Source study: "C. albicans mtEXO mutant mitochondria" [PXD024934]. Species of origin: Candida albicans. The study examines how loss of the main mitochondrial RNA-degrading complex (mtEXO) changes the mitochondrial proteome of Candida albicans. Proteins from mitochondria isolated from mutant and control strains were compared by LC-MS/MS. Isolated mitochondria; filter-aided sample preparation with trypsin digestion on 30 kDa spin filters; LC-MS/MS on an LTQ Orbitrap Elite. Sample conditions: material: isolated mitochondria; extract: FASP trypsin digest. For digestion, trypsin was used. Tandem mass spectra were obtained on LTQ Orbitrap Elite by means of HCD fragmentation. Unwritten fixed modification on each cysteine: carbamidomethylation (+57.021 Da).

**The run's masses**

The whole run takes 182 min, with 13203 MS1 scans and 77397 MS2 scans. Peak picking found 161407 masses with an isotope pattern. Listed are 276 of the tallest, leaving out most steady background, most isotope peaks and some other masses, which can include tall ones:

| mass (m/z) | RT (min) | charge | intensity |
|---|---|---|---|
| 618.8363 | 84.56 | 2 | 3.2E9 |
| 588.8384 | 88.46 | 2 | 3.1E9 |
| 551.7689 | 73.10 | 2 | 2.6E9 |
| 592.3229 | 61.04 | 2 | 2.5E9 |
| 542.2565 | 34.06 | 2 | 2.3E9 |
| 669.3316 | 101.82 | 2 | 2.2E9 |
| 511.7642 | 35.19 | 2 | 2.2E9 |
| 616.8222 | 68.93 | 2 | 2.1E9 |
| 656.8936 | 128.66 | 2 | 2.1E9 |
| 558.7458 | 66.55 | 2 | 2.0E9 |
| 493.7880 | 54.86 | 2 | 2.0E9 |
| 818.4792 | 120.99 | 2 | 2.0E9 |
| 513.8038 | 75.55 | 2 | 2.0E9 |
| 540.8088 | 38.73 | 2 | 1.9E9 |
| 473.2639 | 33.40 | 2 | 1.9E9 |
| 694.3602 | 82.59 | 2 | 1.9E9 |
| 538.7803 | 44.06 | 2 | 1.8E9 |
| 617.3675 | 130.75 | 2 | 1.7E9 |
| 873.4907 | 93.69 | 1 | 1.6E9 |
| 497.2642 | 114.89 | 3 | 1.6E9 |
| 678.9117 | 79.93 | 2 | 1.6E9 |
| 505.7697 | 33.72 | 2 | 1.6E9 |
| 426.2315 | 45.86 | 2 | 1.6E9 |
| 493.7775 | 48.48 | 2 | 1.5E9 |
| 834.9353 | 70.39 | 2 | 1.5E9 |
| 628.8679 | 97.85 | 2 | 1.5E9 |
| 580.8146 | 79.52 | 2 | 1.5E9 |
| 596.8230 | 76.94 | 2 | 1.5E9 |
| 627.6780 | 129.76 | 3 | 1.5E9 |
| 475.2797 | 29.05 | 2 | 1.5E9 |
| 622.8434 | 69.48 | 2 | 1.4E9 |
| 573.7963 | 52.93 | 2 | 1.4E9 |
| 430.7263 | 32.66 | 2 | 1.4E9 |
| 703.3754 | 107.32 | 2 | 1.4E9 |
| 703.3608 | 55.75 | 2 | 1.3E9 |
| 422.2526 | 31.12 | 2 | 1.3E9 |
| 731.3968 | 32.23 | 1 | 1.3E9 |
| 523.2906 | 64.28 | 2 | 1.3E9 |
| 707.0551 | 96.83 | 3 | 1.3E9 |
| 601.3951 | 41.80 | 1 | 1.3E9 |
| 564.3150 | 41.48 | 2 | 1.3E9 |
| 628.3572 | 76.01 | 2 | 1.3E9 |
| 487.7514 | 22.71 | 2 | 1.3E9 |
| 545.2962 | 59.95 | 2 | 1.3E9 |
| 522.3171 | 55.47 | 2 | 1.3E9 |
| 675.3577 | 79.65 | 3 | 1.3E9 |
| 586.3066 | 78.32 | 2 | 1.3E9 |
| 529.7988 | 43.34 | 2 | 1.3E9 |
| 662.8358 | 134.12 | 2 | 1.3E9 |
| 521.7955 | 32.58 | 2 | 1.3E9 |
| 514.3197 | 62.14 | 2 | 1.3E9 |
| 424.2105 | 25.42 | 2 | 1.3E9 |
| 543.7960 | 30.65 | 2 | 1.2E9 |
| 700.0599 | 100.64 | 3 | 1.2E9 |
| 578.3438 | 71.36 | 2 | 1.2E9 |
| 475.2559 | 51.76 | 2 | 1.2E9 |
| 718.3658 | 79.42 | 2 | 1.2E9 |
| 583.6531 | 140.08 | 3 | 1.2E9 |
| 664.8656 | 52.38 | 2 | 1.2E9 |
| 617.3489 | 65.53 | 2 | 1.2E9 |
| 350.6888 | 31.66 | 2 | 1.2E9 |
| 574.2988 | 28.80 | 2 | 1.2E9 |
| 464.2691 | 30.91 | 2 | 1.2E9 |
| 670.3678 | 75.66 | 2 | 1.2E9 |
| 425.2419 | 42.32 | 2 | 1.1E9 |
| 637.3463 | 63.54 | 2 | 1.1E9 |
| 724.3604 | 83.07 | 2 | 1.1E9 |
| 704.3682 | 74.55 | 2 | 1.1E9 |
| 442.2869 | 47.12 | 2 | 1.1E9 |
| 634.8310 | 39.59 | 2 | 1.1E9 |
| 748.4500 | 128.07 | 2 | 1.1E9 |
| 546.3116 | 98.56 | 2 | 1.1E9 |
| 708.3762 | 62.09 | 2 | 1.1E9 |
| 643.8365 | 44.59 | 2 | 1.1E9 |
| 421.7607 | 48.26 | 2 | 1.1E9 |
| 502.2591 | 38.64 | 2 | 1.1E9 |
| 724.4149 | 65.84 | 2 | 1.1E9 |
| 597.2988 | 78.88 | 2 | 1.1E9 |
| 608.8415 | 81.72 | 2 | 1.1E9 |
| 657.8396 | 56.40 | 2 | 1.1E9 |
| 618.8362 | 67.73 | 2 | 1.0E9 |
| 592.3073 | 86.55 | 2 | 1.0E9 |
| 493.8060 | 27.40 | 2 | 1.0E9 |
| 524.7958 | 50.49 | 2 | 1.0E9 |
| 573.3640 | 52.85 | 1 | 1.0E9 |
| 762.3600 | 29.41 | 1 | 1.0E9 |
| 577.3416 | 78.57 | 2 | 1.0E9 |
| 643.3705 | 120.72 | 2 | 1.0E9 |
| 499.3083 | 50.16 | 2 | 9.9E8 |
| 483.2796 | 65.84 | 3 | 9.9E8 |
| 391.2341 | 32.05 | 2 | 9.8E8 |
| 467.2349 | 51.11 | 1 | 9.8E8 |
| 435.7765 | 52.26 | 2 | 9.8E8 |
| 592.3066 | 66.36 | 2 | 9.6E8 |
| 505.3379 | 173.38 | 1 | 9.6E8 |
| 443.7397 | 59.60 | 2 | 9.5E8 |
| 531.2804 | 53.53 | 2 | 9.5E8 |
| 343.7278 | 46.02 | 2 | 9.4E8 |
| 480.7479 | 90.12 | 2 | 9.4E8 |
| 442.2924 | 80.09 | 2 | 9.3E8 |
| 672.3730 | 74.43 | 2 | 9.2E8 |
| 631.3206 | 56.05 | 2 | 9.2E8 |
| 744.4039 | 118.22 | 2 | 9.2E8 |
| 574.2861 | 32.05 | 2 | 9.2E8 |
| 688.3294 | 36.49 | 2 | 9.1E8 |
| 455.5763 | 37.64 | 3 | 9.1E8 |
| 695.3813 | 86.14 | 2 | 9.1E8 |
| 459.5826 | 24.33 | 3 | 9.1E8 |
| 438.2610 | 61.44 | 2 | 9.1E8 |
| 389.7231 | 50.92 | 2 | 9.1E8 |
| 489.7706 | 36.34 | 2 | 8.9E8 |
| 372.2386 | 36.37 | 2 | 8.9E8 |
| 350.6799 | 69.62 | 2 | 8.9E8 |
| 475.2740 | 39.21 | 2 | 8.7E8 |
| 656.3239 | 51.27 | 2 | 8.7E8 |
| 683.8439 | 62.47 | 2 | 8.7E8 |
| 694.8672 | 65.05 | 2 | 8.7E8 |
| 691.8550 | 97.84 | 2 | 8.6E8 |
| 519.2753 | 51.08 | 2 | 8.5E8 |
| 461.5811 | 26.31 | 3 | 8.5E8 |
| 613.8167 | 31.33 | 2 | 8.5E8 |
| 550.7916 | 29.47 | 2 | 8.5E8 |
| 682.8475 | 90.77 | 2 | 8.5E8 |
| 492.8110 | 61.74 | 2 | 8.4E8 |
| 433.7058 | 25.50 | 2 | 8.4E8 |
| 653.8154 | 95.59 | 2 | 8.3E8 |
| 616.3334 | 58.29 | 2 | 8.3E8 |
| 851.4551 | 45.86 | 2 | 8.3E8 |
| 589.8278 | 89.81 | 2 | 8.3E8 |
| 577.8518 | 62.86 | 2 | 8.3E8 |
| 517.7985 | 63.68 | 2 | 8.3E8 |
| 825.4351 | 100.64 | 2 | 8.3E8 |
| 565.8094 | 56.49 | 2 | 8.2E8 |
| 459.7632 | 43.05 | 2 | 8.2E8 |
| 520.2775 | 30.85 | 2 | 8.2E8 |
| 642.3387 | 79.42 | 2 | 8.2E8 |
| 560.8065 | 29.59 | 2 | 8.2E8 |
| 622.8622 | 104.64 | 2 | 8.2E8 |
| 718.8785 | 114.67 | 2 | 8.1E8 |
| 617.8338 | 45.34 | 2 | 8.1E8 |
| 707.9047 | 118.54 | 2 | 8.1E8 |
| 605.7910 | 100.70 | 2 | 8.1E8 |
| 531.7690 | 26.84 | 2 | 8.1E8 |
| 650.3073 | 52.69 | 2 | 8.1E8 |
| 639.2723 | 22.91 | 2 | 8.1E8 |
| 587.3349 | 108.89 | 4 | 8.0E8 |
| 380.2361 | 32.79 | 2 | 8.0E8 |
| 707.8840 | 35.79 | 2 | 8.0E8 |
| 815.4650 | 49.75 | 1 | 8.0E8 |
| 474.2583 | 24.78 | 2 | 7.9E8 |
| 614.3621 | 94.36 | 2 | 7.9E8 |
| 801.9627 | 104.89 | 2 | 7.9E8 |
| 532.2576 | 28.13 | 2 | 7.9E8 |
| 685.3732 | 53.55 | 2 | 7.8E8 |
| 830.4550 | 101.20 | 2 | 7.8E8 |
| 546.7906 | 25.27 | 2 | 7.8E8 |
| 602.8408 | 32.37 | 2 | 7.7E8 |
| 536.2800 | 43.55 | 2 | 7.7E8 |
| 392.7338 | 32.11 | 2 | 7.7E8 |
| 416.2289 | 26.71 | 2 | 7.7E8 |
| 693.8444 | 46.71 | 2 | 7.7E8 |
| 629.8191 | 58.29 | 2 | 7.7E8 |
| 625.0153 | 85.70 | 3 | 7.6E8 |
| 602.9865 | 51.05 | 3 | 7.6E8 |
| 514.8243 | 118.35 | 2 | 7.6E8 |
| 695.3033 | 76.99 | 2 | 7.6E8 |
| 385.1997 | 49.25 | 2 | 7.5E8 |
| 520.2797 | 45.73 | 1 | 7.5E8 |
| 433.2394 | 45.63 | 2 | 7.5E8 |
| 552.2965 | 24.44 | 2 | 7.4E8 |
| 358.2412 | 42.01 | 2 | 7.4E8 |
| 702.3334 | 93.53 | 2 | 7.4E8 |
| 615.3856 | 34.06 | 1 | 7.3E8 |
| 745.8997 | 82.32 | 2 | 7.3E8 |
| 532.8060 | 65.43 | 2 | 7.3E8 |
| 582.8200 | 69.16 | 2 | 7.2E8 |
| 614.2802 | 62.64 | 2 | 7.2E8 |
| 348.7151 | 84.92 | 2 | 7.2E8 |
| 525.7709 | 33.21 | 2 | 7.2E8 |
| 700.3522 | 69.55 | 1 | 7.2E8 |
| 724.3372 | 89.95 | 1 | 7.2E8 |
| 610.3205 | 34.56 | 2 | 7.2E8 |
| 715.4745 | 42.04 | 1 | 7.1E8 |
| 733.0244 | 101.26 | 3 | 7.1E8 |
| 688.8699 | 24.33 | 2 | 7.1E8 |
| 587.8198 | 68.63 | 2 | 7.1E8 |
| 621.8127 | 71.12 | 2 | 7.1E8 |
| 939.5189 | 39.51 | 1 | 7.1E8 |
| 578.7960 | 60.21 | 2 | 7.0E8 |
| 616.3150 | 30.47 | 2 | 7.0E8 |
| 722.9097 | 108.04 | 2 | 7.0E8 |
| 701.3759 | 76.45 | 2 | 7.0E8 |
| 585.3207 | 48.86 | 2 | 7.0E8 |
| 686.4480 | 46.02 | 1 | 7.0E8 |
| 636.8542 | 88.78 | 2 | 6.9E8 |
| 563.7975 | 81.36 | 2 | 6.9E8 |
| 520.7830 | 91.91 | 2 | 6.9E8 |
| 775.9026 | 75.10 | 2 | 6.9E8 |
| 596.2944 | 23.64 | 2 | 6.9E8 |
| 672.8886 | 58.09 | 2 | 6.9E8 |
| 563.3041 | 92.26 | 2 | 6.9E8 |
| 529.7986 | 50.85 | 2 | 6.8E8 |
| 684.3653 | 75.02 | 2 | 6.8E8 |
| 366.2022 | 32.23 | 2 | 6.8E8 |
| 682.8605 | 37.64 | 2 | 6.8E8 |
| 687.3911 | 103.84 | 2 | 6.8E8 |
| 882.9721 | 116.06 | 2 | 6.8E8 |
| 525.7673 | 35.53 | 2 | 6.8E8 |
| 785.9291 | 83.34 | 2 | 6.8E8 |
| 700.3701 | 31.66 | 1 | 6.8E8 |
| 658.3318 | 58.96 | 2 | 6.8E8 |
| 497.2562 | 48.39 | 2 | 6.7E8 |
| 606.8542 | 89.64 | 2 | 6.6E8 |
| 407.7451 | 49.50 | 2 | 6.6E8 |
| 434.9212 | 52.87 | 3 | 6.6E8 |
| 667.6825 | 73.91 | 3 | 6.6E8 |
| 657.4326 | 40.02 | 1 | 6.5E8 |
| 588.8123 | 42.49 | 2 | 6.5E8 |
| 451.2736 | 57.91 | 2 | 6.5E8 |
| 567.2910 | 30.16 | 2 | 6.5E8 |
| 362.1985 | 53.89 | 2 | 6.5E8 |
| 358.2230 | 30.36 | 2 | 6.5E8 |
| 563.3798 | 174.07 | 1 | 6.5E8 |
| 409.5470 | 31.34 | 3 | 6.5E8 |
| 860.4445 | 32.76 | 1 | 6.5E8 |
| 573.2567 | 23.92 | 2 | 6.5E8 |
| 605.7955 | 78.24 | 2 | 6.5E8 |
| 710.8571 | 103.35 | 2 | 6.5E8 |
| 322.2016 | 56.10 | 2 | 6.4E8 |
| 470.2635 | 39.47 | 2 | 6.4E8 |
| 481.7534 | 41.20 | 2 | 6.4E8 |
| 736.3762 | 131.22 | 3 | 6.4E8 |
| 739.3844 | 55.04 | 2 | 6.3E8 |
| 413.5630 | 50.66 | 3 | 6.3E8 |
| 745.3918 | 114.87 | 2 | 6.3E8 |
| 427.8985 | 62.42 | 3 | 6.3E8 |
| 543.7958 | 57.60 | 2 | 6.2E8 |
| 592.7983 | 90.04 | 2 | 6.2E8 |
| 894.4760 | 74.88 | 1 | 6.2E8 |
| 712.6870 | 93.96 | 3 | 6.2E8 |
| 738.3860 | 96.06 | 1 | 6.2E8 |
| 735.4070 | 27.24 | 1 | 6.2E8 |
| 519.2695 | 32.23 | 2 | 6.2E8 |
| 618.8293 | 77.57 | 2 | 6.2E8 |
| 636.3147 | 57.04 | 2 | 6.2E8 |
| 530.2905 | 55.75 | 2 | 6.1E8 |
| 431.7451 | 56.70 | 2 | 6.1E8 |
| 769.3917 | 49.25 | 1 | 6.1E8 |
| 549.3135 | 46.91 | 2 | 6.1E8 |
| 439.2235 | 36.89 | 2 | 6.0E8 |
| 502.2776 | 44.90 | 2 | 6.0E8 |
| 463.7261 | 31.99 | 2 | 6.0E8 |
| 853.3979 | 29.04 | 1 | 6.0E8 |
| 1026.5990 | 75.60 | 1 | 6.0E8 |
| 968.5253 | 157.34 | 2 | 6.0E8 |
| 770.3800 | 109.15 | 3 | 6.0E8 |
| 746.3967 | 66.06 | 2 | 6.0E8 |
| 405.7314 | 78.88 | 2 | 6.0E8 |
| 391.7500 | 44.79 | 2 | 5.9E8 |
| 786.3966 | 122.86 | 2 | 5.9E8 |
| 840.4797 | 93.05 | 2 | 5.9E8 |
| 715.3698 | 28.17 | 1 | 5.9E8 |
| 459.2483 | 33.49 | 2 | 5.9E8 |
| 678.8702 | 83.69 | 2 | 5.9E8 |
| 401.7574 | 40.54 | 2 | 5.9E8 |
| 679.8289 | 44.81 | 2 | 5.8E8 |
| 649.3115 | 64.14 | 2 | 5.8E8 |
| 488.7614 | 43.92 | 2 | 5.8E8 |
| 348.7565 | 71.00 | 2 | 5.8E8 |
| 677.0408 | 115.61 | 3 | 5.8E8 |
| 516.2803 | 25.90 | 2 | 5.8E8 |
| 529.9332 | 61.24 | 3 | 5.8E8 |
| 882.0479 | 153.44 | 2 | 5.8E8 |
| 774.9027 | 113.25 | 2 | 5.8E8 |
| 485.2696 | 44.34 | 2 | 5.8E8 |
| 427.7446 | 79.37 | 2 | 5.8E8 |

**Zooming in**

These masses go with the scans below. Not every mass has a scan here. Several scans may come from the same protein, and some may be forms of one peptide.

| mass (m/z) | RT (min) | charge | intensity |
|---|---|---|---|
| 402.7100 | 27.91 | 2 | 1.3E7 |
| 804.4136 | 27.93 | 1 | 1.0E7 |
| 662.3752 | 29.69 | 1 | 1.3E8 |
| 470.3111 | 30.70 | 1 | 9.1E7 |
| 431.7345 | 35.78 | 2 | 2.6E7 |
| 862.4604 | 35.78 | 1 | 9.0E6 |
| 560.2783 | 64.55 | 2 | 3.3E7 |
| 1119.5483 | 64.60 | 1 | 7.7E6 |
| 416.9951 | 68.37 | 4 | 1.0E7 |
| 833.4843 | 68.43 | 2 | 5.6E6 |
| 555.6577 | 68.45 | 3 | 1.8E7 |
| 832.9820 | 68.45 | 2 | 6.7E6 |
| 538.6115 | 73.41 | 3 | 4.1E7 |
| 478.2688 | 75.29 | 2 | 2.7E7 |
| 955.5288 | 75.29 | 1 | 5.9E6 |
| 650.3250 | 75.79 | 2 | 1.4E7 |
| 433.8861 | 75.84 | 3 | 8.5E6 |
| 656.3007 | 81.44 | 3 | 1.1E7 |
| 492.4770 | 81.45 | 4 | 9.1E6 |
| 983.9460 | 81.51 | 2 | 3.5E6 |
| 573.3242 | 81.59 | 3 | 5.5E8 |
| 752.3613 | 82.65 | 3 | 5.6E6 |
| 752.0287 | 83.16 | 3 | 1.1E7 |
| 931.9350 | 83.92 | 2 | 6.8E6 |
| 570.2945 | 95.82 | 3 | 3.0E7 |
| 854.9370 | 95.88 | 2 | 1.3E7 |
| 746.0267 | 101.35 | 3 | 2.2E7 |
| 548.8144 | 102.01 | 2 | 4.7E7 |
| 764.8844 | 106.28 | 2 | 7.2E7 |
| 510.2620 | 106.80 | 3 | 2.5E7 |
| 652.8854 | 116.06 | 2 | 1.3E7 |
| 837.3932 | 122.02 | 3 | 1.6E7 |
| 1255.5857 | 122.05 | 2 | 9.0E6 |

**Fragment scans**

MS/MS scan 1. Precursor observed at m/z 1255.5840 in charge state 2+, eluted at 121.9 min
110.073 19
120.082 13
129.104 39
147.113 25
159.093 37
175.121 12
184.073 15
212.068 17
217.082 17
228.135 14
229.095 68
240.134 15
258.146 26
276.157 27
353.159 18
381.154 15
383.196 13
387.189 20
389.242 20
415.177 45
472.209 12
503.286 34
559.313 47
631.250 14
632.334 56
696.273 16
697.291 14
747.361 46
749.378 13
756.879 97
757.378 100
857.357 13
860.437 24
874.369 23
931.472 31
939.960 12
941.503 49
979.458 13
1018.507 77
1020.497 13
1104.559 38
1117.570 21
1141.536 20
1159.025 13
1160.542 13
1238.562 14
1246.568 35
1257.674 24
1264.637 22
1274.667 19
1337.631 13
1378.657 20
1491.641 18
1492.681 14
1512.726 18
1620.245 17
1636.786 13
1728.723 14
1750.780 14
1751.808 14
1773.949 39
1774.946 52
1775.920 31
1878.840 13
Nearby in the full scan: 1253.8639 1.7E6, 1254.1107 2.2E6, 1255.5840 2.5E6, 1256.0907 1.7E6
Fragment ions: 120.082: imm. F, 129.104: y1-H2O, 147.113: y1, 159.093: imm. W, 212.068: b2-NH3, 217.082: internal TD, 228.135: internal NL, 229.095: b2, 258.146: y2-H2O, 276.157: y2, 387.189: internal SALD, 389.242: y3, 415.177: b3, 503.286: y4, 631.250: b5, 632.334: y5, 747.361: y6, 857.357: b7-NH3, 860.437: y7, 874.369: b7, 931.472: y8, 939.960: y16++, 1018.507: y9, 1117.570: y10, 1246.568: p-NH3++, 1264.637: y11, 1378.657: y12, 1491.641: b12, 1750.780: y15
Likeliest peptide: NNWTDKDEQNFVSALDENLEK at M+1 [0.75]; or NNWTDKDEQN(deam)FVSALDENLEK [0.15]; or NNWTDKDEQ(deam)NFVSALDENLEK [0.05]

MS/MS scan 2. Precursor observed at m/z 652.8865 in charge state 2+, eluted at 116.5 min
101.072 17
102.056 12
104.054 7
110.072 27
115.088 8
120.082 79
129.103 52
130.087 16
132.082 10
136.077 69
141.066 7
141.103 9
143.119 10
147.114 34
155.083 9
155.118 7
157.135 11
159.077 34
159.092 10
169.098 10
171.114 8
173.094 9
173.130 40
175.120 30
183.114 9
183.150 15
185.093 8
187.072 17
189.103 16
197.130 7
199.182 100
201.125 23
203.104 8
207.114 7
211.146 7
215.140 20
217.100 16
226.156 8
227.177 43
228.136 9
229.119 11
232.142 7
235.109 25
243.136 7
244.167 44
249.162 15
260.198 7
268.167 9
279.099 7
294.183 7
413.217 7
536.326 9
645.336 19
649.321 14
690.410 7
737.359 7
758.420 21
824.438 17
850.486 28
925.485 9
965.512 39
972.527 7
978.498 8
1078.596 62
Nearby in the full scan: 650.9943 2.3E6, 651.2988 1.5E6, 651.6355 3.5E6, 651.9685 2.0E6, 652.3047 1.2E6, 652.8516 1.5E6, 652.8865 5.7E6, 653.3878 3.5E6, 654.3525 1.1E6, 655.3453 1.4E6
Fragment ions: 120.082: imm. F, 175.120: y1, 199.182: a2, 227.177: b2, 536.326: y4, 850.486: y7, 965.512: y8, 1078.596: y9
Likeliest peptide: IIIDSNLTFIR [0.99]

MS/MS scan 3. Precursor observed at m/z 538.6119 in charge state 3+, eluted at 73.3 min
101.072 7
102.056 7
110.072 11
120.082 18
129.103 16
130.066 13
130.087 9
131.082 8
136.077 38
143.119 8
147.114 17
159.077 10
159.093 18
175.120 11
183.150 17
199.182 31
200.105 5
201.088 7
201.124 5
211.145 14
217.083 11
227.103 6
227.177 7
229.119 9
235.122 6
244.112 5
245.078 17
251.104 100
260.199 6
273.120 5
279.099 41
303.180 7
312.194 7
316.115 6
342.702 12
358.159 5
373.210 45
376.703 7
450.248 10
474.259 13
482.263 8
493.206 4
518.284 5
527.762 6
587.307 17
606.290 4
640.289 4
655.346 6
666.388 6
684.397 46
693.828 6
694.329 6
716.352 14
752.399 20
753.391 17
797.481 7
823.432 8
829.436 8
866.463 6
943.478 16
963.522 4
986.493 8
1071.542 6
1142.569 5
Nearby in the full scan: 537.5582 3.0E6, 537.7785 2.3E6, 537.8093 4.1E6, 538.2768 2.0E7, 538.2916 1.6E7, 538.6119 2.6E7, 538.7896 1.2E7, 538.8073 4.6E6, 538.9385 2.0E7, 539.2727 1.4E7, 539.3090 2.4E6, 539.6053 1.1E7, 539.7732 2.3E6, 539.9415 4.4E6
Fragment ions: 101.072: imm. Q, 102.056: imm. E, 110.072: imm. H, 120.082: imm. F, 175.120: y1, 199.182: a2, 227.177: b2, 303.180: y2, 316.115: internal DEA, 450.248: y3, 527.762: y8-NH3++, 587.307: y4, 693.828: y11++, 694.329: y11++ M+1, 716.352: y5, 829.436: y6, 943.478: y7, 1071.542: y8, 1142.569: y9
Likeliest peptide: ILDEAQNLEHFQR at M+1 [0.99]

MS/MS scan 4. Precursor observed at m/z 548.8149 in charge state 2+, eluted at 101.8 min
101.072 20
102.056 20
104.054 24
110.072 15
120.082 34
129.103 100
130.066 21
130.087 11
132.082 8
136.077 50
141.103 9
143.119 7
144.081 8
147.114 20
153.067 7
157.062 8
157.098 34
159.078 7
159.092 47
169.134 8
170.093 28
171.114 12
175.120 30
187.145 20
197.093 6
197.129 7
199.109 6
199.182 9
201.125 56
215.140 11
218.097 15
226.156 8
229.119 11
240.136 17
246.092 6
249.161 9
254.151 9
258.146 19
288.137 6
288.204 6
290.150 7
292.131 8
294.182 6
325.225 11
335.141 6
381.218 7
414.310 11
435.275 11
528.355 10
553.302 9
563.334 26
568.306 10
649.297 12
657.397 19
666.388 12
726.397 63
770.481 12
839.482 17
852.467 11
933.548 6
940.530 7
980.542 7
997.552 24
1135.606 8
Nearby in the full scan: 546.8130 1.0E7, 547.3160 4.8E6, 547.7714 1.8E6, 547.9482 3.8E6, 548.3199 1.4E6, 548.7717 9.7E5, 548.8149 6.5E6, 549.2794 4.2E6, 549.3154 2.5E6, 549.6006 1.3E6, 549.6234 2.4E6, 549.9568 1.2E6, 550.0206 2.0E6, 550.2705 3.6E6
Fragment ions: 101.072: imm. Q, 120.082: imm. F, 129.103: a2, 136.077: imm. Y, 157.098: b2, 159.078: internal GT, 175.120: y1, 187.145: internal TL-CO, 197.129: internal TL-H2O, 215.140: internal TL, 240.136: b3-H2O, 258.146: b3, 288.204: y2, 292.131: internal YQ, 435.275: y3, 563.334: y4, 726.397: y5, 839.482: y6, 940.530: y7, 997.552: y8
Likeliest peptide: VGTLYQFLR [0.99]

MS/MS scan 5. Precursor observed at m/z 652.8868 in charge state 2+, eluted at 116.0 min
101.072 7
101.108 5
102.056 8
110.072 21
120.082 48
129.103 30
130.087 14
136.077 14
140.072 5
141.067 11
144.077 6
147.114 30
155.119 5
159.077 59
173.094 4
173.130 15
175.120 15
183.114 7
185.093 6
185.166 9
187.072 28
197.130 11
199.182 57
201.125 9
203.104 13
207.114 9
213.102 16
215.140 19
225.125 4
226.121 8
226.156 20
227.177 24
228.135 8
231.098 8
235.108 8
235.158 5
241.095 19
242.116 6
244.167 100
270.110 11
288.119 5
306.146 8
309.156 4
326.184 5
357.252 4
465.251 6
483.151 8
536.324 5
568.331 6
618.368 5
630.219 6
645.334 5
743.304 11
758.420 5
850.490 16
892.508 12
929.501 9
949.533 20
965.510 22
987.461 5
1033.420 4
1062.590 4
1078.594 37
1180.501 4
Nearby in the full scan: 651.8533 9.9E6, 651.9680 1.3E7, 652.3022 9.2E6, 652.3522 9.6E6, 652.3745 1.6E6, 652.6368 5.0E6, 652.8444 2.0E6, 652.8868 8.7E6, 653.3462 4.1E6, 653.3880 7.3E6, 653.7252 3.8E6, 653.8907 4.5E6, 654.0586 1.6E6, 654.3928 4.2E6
The same precursor as scan 2. Recurring here: scan 2's b2, y1, y4, y7, y8 and y9.
Fragment ions: 120.082: imm. F, 175.120: y1, 199.182: a2, 227.177: b2, 536.324: y4, 850.490: y7, 965.510: y8, 1078.594: y9
Likeliest peptide: IIIDSNLTFIR [0.99]

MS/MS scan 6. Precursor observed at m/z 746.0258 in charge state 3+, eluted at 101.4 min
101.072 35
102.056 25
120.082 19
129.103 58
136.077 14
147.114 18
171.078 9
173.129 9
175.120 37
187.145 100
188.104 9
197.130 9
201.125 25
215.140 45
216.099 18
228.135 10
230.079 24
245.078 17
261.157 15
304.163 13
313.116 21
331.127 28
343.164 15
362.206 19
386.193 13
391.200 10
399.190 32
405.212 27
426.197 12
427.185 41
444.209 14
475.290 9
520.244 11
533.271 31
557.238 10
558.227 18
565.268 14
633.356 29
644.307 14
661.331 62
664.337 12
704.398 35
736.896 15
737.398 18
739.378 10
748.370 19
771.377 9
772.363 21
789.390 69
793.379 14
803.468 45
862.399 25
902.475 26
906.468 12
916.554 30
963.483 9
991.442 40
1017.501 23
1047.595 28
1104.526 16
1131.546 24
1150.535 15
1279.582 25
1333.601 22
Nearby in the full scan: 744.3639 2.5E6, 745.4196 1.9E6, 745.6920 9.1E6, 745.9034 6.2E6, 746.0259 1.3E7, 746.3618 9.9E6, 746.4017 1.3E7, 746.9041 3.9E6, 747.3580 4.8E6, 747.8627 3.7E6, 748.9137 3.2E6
Fragment ions: 101.072: imm. Q, 102.056: imm. E, 120.082: imm. F, 175.120: y1, 304.163: y2, 343.164: internal LND, 386.193: y6-H2O++, 391.200: b3, 405.212: y3, 520.244: b4, 533.271: y4, 644.307: y5-NH3, 661.331: y5, 771.377: y6-H2O, 772.363: y6-NH3, 789.390: y6, 862.399: b7, 902.475: y7, 991.442: b8, 1017.501: y8, 1104.526: b9, 1131.546: y9, 1333.601: b11
Likeliest peptide: KFDELNDELNDLQQQTER at M+1 [0.99]

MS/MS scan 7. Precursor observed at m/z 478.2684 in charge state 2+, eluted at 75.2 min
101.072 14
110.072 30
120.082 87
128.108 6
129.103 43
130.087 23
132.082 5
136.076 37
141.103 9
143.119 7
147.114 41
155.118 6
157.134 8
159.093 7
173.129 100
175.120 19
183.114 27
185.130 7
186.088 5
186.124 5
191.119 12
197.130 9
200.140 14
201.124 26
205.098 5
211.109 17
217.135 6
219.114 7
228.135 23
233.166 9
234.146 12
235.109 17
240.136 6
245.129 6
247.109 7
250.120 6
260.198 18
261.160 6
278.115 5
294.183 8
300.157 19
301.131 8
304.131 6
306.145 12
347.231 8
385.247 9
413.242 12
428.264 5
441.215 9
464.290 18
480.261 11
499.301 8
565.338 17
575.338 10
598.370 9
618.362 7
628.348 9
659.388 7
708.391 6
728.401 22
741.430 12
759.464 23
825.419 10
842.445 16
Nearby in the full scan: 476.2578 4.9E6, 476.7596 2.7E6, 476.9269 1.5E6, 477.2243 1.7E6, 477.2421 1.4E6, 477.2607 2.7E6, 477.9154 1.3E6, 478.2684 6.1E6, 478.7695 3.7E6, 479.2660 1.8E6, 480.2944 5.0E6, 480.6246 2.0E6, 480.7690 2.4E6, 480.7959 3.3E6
Fragment ions: 120.082: imm. F, 129.103: y1-H2O, 130.087: y1-NH3, 136.076: imm. Y, 147.114: y1, 200.140: a2, 211.109: b2-NH3, 228.135: b2, 260.198: y2, 306.145: internal TGF, 464.290: y4, 565.338: y5, 728.401: y6, 825.419: y7-NH3, 842.445: y7
Likeliest peptide: LNYTGFIK [0.99]

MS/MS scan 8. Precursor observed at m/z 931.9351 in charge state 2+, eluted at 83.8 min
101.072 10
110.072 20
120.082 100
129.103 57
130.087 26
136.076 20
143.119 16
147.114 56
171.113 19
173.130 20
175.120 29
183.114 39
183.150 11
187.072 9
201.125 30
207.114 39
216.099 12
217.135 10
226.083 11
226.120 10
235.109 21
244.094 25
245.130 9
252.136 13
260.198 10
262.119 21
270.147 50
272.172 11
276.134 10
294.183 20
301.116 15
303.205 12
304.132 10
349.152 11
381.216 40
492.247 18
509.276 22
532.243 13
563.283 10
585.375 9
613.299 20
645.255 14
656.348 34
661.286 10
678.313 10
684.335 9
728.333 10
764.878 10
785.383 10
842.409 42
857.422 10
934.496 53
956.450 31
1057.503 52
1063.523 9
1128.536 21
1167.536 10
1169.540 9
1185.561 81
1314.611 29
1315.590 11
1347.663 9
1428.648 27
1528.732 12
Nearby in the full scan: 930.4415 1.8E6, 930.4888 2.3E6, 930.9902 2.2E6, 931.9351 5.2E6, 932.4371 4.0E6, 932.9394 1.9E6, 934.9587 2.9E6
Fragment ions: 101.072: imm. Q, 120.082: imm. F, 129.103: y1-H2O, 130.087: y1-NH3, 147.114: y1, 173.130: a2, 183.114: b2-H2O, 187.072: internal EG, 201.125: b2, 207.114: internal SF-CO, 216.099: internal TN, 226.083: internal NE-H2O, 235.109: internal SF, 244.094: internal NE, 262.119: internal FN, 270.147: b3-H2O, 276.134: internal FQ, 294.183: y2, 301.116: internal NEG, 349.152: internal SFN, 381.216: y3, 492.247: y4-NH3, 509.276: y4, 532.243: b5-NH3, 656.348: y5, 661.286: b6-NH3, 678.313: b6, 785.383: y6, 842.409: y7, 956.450: y8, 1057.503: y9, 1128.536: y10, 1185.561: y11, 1314.611: y12, 1428.648: y13
Likeliest peptide: LSSFNEGATNGEFQSFK [0.99]

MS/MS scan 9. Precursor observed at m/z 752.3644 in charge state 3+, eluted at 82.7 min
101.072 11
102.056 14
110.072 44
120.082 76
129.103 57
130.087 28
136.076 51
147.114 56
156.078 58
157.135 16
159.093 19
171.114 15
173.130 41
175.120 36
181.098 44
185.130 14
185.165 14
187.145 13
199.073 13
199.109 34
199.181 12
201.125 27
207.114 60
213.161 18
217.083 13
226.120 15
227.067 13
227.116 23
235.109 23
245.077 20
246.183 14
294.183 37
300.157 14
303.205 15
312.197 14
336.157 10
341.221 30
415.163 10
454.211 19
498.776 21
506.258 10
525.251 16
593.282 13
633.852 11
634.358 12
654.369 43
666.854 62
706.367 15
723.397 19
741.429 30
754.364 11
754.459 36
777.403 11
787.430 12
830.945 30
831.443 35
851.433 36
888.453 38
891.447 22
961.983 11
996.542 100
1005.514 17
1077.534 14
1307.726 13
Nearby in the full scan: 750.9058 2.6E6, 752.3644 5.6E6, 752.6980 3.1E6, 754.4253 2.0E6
Fragment ions: 101.072: imm. Q, 102.056: a1, 110.072: imm. H, 120.082: imm. F, 159.093: imm. W, 175.120: y1, 217.083: a2, 227.067: b2-H2O, 245.077: b2, 666.854: y10++, 723.397: y11++, 754.364: y5, 787.430: y12++, 830.945: y13++, 831.443: y13++ M+1, 851.433: y6, 888.453: y14++, 961.983: y15++, 1005.514: y16++
Likeliest peptide: EDSFDSQLPIRDPQQWHR at M+1 [0.99]

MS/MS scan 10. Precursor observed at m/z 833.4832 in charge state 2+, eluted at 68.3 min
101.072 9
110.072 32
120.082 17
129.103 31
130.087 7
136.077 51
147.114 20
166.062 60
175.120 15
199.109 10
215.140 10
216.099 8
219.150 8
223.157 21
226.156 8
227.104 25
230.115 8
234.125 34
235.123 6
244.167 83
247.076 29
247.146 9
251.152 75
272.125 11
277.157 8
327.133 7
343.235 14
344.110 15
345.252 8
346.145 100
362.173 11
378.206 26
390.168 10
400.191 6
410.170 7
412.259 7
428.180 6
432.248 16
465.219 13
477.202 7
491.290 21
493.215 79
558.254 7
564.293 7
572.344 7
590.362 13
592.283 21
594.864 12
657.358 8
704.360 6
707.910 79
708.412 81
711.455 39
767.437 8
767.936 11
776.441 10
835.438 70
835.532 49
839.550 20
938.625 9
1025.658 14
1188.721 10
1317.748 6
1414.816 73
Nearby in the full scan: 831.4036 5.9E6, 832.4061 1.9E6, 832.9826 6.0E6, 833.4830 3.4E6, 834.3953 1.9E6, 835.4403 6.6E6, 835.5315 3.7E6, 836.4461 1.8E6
Fragment ions: 110.072: imm. H, 136.077: imm. Y, 175.120: y1, 223.157: a2, 251.152: b2, 390.168: internal PEY, 412.259: internal SVKP, 477.202: internal PEYS, 594.864: y10++, 707.910: y12++, 708.412: y12++ M+1, 711.455: y6, 767.437: y13-H2O++, 767.936: y13-H2O++ M+1, 776.441: y13++, 839.550: y7, 938.625: y8, 1025.658: y9, 1188.721: y10, 1414.816: y12
Likeliest peptide: IHPEYSVKPLLNVR at M+1 [0.99]

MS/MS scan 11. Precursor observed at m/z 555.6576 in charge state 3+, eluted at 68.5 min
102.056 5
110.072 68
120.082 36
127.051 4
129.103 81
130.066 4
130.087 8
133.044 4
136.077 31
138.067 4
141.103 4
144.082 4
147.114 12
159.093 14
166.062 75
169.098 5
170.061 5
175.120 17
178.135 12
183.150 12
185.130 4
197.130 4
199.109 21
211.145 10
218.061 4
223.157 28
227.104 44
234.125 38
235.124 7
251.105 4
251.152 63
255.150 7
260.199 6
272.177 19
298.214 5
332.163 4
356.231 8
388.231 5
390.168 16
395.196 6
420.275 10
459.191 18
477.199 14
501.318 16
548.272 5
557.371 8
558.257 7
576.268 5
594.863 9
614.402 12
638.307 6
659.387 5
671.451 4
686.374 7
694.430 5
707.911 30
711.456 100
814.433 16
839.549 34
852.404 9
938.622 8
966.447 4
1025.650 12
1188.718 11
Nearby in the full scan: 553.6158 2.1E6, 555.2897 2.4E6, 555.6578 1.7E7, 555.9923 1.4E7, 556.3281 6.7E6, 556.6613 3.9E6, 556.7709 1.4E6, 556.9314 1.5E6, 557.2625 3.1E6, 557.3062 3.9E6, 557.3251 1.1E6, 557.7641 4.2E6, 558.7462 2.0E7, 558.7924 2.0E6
Fragment ions: 102.056: imm. E, 110.072: imm. H, 136.077: imm. Y, 175.120: y1, 183.150: internal PL-CO, 199.109: internal PE-CO, 211.145: internal PL, 223.157: a2, 227.104: internal PE, 251.105: internal YS, 251.152: b2, 356.231: y6++, 388.231: y3, 390.168: internal PEY, 420.275: y7++, 477.199: internal PEYS, 501.318: y4, 576.268: internal PEYSV, 594.863: y10++, 614.402: y5, 659.387: y11++, 694.430: y6-NH3, 707.911: y12++, 711.456: y6, 839.549: y7, 938.622: y8, 1025.650: y9, 1188.718: y10
Likeliest peptide: IHPEYSVKPLLNVR [0.99]

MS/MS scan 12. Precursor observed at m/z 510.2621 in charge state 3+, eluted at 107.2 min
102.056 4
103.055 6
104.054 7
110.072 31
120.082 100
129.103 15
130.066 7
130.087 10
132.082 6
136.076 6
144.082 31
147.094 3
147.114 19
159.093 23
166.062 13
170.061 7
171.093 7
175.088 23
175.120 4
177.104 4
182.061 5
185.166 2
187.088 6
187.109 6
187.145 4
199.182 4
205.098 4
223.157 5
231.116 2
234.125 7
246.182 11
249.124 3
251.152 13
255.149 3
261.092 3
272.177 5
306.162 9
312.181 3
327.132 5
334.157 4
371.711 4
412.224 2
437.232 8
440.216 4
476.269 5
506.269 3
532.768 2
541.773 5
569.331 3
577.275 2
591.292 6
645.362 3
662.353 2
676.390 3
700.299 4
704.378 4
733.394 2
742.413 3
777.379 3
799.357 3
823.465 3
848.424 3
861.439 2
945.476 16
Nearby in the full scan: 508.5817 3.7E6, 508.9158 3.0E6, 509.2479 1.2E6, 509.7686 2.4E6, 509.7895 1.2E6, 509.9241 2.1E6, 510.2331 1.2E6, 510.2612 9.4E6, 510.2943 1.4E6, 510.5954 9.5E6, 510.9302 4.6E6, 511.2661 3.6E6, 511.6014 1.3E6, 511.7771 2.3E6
Fragment ions: 102.056: imm. E, 104.054: imm. M, 110.072: imm. H, 120.082: imm. F, 129.103: y1-H2O, 130.087: y1-NH3, 147.114: y1, 159.093: imm. W, 223.157: internal IH-CO, 246.182: y2, 251.152: internal IH, 261.092: internal ME, 306.162: a2, 327.132: internal PDN, 334.157: b2, 437.232: internal WIH, 440.216: internal PDNL, 506.269: y4, 532.768: y9-H2O++, 541.773: y9++, 700.299: internal PDNLME, 733.394: y6, 848.424: y7, 945.476: y8
Likeliest peptide: FWIHPDNLMEVK [0.98]

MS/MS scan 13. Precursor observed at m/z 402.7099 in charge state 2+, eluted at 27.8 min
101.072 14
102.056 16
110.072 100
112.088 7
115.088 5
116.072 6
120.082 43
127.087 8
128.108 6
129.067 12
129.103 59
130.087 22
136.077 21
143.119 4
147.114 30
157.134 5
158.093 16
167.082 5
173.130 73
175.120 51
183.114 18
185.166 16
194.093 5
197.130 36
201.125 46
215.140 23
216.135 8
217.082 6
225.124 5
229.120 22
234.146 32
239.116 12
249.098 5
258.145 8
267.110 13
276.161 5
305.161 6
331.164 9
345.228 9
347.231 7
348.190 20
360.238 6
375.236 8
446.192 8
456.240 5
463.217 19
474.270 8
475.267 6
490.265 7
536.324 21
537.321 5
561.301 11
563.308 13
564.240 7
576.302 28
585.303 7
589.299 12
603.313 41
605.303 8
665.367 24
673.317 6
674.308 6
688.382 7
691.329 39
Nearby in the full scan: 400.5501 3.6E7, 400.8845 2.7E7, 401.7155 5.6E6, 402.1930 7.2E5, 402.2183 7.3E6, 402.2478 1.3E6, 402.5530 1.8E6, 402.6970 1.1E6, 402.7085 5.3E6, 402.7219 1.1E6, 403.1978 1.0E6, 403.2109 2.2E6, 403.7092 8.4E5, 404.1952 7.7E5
Fragment ions: 129.103: y1-H2O, 130.087: y1-NH3, 147.114: y1, 201.125: a2, 216.135: y2-H2O, 229.120: b2, 234.146: y2, 331.164: y3-NH3, 348.190: y3, 446.192: y4-NH3, 463.217: y4, 576.302: y5, 673.317: y6-H2O, 674.308: y6-NH3, 691.329: y6
Likeliest peptide: LDLDNSK [0.99]

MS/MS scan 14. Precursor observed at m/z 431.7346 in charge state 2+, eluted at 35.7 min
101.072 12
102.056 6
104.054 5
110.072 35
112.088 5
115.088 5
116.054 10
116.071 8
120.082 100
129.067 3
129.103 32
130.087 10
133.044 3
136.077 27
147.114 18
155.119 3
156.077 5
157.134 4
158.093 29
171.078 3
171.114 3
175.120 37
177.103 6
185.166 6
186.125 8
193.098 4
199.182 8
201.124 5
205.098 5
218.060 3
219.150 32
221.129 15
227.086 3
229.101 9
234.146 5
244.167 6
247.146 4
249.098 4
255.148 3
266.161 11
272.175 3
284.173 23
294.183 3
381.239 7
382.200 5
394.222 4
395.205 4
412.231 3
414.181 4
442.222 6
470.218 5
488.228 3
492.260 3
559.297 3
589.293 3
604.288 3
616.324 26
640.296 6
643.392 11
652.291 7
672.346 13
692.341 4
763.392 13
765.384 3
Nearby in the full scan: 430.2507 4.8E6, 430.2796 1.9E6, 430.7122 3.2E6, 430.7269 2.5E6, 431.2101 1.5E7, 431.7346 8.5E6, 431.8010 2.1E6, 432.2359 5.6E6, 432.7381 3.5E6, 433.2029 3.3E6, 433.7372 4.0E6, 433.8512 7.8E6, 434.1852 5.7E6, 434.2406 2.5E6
Fragment ions: 101.072: imm. Q, 110.072: imm. H, 120.082: imm. F, 129.103: y1-H2O, 130.087: y1-NH3, 147.114: y1, 177.103: internal FG-CO, 205.098: internal FG, 219.150: a2, 247.146: b2, 266.161: y2-H2O, 284.173: y2, 382.200: y6++, 394.222: y3-H2O, 395.205: y3-NH3, 412.231: y3, 470.218: internal GFQH, 559.297: y4, 616.324: y5, 763.392: y6
Likeliest peptide: VFGFQHK [0.99]

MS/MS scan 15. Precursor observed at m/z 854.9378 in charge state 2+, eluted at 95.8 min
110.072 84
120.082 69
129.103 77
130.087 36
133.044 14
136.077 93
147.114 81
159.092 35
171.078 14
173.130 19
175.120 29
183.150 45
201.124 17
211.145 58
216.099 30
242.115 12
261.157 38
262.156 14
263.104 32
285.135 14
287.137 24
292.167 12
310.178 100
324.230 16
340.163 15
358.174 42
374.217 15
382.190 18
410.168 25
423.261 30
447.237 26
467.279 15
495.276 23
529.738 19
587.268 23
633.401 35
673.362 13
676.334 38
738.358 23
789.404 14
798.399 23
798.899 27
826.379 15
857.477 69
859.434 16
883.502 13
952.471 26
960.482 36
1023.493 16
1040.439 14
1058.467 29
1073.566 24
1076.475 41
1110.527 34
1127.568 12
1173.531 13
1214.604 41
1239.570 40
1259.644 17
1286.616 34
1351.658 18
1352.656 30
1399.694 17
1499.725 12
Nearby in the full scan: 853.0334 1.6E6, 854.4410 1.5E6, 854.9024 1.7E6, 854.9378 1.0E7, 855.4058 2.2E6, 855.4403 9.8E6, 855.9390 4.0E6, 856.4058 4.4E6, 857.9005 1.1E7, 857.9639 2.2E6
Fragment ions: 110.072: imm. H, 120.082: imm. F, 129.103: y1-H2O, 130.087: y1-NH3, 136.077: imm. Y, 147.114: y1, 183.150: a2, 211.145: b2, 285.135: internal FH, 292.167: y2-H2O, 310.178: y2, 324.230: internal PLL, 382.190: internal PFH, 423.261: y3, 467.279: a4, 495.276: b4, 529.738: b9-H2O++, 587.268: b10++, 633.401: y5, 676.334: y11++, 798.399: y13++, 798.899: y13++ M+1, 826.379: b7, 883.502: y7, 1058.467: b9-H2O, 1076.475: b9, 1127.568: y9, 1173.531: b10, 1214.604: y10, 1286.616: b11, 1351.658: y11, 1352.656: y11 M+1, 1399.694: b12
Likeliest peptide: LPFHSEDYSPLLYK [0.99]

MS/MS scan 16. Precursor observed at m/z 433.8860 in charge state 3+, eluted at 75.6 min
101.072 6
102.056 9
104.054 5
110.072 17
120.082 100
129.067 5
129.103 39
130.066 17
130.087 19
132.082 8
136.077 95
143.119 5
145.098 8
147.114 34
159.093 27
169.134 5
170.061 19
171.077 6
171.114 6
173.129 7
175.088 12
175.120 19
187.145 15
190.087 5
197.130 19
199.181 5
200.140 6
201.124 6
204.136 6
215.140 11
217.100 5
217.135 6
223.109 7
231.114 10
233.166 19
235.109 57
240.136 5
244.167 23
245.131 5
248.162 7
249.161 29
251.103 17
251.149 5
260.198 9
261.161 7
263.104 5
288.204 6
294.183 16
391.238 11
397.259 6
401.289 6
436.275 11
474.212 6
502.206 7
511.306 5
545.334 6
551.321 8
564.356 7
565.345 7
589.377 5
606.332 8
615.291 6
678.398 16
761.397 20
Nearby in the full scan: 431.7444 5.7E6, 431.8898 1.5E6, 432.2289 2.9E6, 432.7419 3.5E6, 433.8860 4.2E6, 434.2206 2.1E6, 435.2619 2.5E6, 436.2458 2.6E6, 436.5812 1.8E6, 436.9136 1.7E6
Fragment ions: 110.072: imm. H, 120.082: imm. F, 129.103: y1-H2O, 130.087: y1-NH3, 136.077: imm. Y, 147.114: y1, 173.129: internal IS-CO, 201.124: internal IS, 223.109: internal SY-CO, 235.109: a2, 251.103: internal SY, 260.198: y2, 263.104: b2, 397.259: y3, 502.206: internal SYNH, 511.306: y4, 761.397: y6
Likeliest peptide: DFYISYNHLK [0.99]

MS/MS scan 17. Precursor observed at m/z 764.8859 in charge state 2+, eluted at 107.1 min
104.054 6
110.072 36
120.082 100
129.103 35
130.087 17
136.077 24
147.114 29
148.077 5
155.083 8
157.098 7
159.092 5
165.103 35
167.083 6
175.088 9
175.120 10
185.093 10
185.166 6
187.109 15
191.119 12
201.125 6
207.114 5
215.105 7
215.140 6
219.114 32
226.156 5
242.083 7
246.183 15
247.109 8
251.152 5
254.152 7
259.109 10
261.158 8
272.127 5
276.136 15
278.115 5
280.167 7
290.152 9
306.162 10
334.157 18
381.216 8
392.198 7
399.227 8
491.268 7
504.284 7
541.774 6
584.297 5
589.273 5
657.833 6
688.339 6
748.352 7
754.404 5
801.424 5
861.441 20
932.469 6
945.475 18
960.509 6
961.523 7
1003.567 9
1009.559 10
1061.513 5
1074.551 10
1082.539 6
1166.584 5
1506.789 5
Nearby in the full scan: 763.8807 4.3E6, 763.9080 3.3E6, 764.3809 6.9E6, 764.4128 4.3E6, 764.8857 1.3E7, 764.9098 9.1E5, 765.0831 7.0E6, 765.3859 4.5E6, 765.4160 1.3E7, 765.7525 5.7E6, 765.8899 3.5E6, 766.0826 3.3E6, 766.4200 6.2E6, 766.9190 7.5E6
Same neutral mass as scan 12, at another charge and at about the same time. The peaks in common include scan 12's b2, y1, y2, y8 and y9++.
Fragment ions: 104.054: imm. M, 110.072: imm. H, 120.082: imm. F, 129.103: y1-H2O, 130.087: y1-NH3, 147.114: y1, 159.092: imm. W, 246.183: y2, 306.162: a2, 334.157: b2, 541.774: y9++, 584.297: b4, 945.475: y8, 1082.539: y9
Likeliest peptide: FWIHPDNLMEVK [0.90]

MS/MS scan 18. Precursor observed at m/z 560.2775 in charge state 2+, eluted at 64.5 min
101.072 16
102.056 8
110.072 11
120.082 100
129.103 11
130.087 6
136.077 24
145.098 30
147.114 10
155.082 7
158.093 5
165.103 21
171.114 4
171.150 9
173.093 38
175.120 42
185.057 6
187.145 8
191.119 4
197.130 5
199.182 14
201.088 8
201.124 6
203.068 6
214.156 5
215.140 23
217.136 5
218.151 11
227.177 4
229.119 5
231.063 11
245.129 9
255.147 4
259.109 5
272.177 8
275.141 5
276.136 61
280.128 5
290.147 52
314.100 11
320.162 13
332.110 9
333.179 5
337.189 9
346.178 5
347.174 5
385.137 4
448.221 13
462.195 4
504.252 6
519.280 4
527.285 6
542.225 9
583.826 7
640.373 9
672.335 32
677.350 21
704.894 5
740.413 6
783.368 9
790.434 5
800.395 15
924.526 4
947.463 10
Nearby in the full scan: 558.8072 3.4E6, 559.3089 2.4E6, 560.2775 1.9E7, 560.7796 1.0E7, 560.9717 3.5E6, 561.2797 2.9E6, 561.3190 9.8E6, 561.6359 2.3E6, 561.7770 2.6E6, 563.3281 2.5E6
Fragment ions: 101.072: imm. Q, 120.082: imm. F, 145.098: a2, 155.082: b2-H2O, 158.093: y1-NH3, 173.093: b2, 175.120: y1, 203.068: internal DD-CO, 231.063: internal DD, 276.136: internal FQ, 280.128: y5++, 290.147: y2, 320.162: b3, 347.174: internal AFQ, 385.137: internal PGDD, 448.221: b4, 462.195: y4, 542.225: y5-NH3, 672.335: y6, 783.368: y7-NH3, 800.395: y7, 947.463: y8
Likeliest peptide: TAFQIPGDDR [0.99]

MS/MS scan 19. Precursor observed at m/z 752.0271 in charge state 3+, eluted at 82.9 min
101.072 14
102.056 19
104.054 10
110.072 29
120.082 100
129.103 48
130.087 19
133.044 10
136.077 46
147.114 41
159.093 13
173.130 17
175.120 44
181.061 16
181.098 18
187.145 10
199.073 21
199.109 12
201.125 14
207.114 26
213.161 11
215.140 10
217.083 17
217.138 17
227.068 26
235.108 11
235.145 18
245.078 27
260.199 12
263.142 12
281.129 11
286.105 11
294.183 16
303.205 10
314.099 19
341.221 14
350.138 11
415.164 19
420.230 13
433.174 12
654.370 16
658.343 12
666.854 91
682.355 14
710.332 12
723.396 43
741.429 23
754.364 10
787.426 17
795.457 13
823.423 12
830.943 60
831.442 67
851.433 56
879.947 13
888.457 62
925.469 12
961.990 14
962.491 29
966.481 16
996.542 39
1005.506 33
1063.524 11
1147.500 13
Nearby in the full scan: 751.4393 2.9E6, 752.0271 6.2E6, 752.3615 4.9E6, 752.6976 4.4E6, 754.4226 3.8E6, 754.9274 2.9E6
Fragment ions: 101.072: imm. Q, 102.056: a1, 110.072: imm. H, 120.082: imm. F, 159.093: imm. W, 175.120: y1, 207.114: internal SF-CO, 217.083: a2, 227.068: b2-H2O, 235.108: internal SF, 245.078: b2, 314.099: b3-H2O, 350.138: internal DSF, 658.343: y10-NH3++, 666.854: y10++, 723.396: y11++, 787.426: y12++, 830.943: y13++, 831.442: y13++ M+1, 851.433: y6, 879.947: y14-NH3++, 888.457: y14++, 961.990: y15++, 962.491: y15++ M+1, 1005.506: y16++
Likeliest peptide: EDSFDSQLPIRDPQQWHR [0.99]

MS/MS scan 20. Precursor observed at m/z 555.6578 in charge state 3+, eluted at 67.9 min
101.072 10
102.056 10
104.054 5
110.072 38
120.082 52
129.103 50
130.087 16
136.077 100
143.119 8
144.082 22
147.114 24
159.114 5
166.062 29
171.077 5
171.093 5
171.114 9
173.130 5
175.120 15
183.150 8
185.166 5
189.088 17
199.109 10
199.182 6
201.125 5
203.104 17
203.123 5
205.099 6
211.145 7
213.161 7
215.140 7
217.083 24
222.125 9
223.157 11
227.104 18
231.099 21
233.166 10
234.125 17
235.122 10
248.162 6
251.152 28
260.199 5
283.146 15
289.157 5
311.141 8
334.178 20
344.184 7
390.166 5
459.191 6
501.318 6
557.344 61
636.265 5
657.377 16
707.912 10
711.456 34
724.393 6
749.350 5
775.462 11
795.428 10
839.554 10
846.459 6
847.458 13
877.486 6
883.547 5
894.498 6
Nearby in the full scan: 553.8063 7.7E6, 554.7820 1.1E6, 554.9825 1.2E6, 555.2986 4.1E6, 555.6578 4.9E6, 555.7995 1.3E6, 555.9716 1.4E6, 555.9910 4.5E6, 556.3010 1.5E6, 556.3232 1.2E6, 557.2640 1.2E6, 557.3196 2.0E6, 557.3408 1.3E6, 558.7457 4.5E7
The same precursor as scan 11. The peaks in common include scan 11's b2, y1, y4, y6, y7 and y12++.
Fragment ions: 102.056: imm. E, 110.072: imm. H, 136.077: imm. Y, 175.120: y1, 223.157: a2, 251.152: b2, 390.166: internal PEY, 501.318: y4, 707.912: y12++, 711.456: y6, 839.554: y7
Likeliest peptide: IHPEYSVKPLLNVR [0.90]

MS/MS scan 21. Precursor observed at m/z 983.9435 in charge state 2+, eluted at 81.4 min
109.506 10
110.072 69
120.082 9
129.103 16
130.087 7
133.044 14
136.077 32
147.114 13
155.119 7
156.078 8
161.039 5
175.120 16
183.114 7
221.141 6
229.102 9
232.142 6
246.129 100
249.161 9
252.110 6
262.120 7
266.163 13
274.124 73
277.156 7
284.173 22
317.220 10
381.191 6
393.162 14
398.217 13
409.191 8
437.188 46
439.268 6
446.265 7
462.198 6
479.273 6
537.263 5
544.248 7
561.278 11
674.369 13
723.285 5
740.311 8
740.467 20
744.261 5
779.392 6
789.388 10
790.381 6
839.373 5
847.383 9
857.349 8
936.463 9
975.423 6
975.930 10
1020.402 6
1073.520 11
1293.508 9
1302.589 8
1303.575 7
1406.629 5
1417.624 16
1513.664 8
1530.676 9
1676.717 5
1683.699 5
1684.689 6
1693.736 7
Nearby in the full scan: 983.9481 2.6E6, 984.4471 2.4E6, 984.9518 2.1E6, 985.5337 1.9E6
Fragment ions: 110.072: imm. H, 120.082: imm. F, 129.103: y1-H2O, 130.087: y1-NH3, 133.044: a1, 136.077: imm. Y, 147.114: y1, 246.129: a2, 249.161: internal LY-CO, 252.110: internal NH, 266.163: y2-H2O, 274.124: b2, 277.156: internal LY, 284.173: y2, 381.191: y3-NH3, 398.217: y3, 409.191: a3, 437.188: b3, 537.263: y8++, 544.248: y4-NH3, 561.278: y4, 674.369: y5, 789.388: y6, 847.383: y13++, 936.463: y7, 975.423: p-NH3++, 975.930: p-NH3++ M+1, 1073.520: y8, 1293.508: b10, 1302.589: y10, 1406.629: b11, 1417.624: y11, 1513.664: y12-NH3, 1530.676: y12, 1676.717: y13-NH3, 1683.699: b13, 1684.689: b13 M+1, 1693.736: y13
Likeliest peptide: CLYLDNDHFDLYNHK [0.99]

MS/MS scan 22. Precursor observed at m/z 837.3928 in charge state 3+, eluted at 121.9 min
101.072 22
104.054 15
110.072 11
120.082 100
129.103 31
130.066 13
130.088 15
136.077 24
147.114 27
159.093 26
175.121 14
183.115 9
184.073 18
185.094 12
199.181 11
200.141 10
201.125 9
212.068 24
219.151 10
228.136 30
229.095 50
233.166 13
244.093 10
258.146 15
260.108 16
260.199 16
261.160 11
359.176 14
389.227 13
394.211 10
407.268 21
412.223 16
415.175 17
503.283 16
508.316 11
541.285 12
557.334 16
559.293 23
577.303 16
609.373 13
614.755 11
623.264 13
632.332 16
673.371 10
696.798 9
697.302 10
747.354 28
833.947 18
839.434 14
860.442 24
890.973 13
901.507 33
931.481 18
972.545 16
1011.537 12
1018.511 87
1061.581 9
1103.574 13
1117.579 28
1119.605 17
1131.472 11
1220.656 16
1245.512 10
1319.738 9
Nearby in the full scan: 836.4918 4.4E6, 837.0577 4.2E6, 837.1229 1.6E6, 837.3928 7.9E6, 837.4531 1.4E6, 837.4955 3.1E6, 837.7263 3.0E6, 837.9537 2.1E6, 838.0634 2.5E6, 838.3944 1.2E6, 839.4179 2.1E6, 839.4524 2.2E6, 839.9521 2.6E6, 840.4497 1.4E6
Fragment ions: 101.072: imm. Q, 120.082: imm. F, 129.103: y1-H2O, 130.066: y2-NH3++, 130.088: y1-NH3, 147.114: y1, 159.093: imm. W, 200.141: internal NL-CO, 212.068: b2-NH3, 228.136: internal NL, 229.095: b2, 244.093: internal EN, 258.146: y2-H2O, 415.175: b3, 503.283: y4, 559.293: y10++, 614.755: b10-NH3++, 623.264: b10++, 632.332: y5, 696.798: b11++, 697.302: b11++ M+1, 747.354: y6, 860.442: y7, 931.481: y8, 1018.511: y9, 1117.579: y10, 1131.472: b9, 1245.512: b10
Likeliest peptide: NNWTDKDEQNFVSALDENLEK at M+1 [0.99]

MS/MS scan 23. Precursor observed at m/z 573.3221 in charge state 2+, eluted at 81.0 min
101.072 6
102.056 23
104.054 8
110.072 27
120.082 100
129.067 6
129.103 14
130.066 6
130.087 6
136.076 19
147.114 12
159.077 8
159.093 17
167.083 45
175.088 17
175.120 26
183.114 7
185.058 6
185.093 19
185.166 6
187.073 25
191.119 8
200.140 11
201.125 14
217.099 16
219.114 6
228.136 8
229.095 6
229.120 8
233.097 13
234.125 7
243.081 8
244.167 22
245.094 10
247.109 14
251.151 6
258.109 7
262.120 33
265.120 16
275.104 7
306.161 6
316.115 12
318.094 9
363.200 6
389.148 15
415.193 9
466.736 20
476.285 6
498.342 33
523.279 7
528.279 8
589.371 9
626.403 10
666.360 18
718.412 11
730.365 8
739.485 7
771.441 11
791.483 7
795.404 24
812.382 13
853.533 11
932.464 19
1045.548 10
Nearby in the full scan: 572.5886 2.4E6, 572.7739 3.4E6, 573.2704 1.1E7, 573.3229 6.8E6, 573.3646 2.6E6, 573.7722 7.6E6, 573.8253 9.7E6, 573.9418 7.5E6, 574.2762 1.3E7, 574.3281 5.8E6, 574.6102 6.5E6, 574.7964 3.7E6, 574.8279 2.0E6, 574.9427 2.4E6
Fragment ions: 101.072: imm. Q, 102.056: a1, 136.076: imm. Y, 175.120: y1, 265.120: a2, 275.104: b2-H2O, 389.148: b3-H2O, 498.342: y4, 626.403: y5, 739.485: y6, 853.533: y7
Likeliest peptide: EYNLQPILR [0.90]
Apparently also in the isolation window: EMGEEVLHEYTQVR (3+, m/z 573.94): 666.360: y5, 795.404: y6, 932.464: y7, 1045.548: y8

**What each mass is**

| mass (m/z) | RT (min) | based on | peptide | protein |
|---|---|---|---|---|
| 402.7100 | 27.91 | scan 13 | LDLDNSK | VTC3 |
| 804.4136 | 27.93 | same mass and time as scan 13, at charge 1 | LDLDNSK | VTC3 |
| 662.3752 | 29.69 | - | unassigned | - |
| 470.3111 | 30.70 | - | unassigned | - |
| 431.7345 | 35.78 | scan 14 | VFGFQHK | VTC3 |
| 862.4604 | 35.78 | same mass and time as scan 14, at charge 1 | VFGFQHK | VTC3 |
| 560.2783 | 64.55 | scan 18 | TAFQIPGDDR | VTC3 |
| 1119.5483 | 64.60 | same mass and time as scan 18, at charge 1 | TAFQIPGDDR | VTC3 |
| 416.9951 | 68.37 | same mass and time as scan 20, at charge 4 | IHPEYSVKPLLNVR | VTC3 |
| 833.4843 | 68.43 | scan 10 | IHPEYSVKPLLNVR at M+1 | VTC3 |
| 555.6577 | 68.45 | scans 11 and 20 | IHPEYSVKPLLNVR | VTC3 |
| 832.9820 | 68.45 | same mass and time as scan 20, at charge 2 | IHPEYSVKPLLNVR | VTC3 |
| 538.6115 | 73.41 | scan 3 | ILDEAQNLEHFQR at M+1 | VTC3 |
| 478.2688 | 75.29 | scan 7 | LNYTGFIK | VTC3 |
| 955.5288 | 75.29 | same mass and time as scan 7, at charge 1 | LNYTGFIK | VTC3 |
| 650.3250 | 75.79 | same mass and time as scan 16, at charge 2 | DFYISYNHLK | VTC3 |
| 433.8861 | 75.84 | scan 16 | DFYISYNHLK | VTC3 |
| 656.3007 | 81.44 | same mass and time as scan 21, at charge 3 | CLYLDNDHFDLYNHK | VTC3 |
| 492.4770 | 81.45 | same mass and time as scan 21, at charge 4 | CLYLDNDHFDLYNHK | VTC3 |
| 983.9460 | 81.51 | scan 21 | CLYLDNDHFDLYNHK | VTC3 |
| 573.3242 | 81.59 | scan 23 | EYNLQPILR | VTC3 |
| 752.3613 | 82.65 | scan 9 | EDSFDSQLPIRDPQQWHR at M+1 | VTC3 |
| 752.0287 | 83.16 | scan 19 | EDSFDSQLPIRDPQQWHR | VTC3 |
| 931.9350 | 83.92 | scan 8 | LSSFNEGATNGEFQSFK | VTC3 |
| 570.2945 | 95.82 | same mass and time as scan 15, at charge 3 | LPFHSEDYSPLLYK | VTC3 |
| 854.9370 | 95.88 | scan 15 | LPFHSEDYSPLLYK | VTC3 |
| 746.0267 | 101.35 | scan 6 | KFDELNDELNDLQQQTER at M+1 | VTC3 |
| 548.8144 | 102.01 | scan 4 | VGTLYQFLR | VTC3 |
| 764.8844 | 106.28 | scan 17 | FWIHPDNLMEVK | VTC3 |
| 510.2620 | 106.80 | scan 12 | FWIHPDNLMEVK | VTC3 |
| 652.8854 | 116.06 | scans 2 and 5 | IIIDSNLTFIR | VTC3 |
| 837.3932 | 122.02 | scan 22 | NNWTDKDEQNFVSALDENLEK at M+1 | VTC3 |
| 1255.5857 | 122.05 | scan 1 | NNWTDKDEQNFVSALDENLEK at M+1 (uncertain) | VTC3 |

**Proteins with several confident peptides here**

- Scans 1, 2, 3, 4, 5, 6, 7, 8, 9, 10, 11, 12, 13, 14, 15, 16, 17, 18, 19, 20, 21, 22 and 23: 17 peptides of Vacuolar transporter chaperone (VTC3, A0A1D8PSJ6). These scans cover residues 17-26, 37-82, 98-118, 126-139, 143-165, 177-205, 250-264, 345-353, 359-368 and 371-406 of its 784 residues.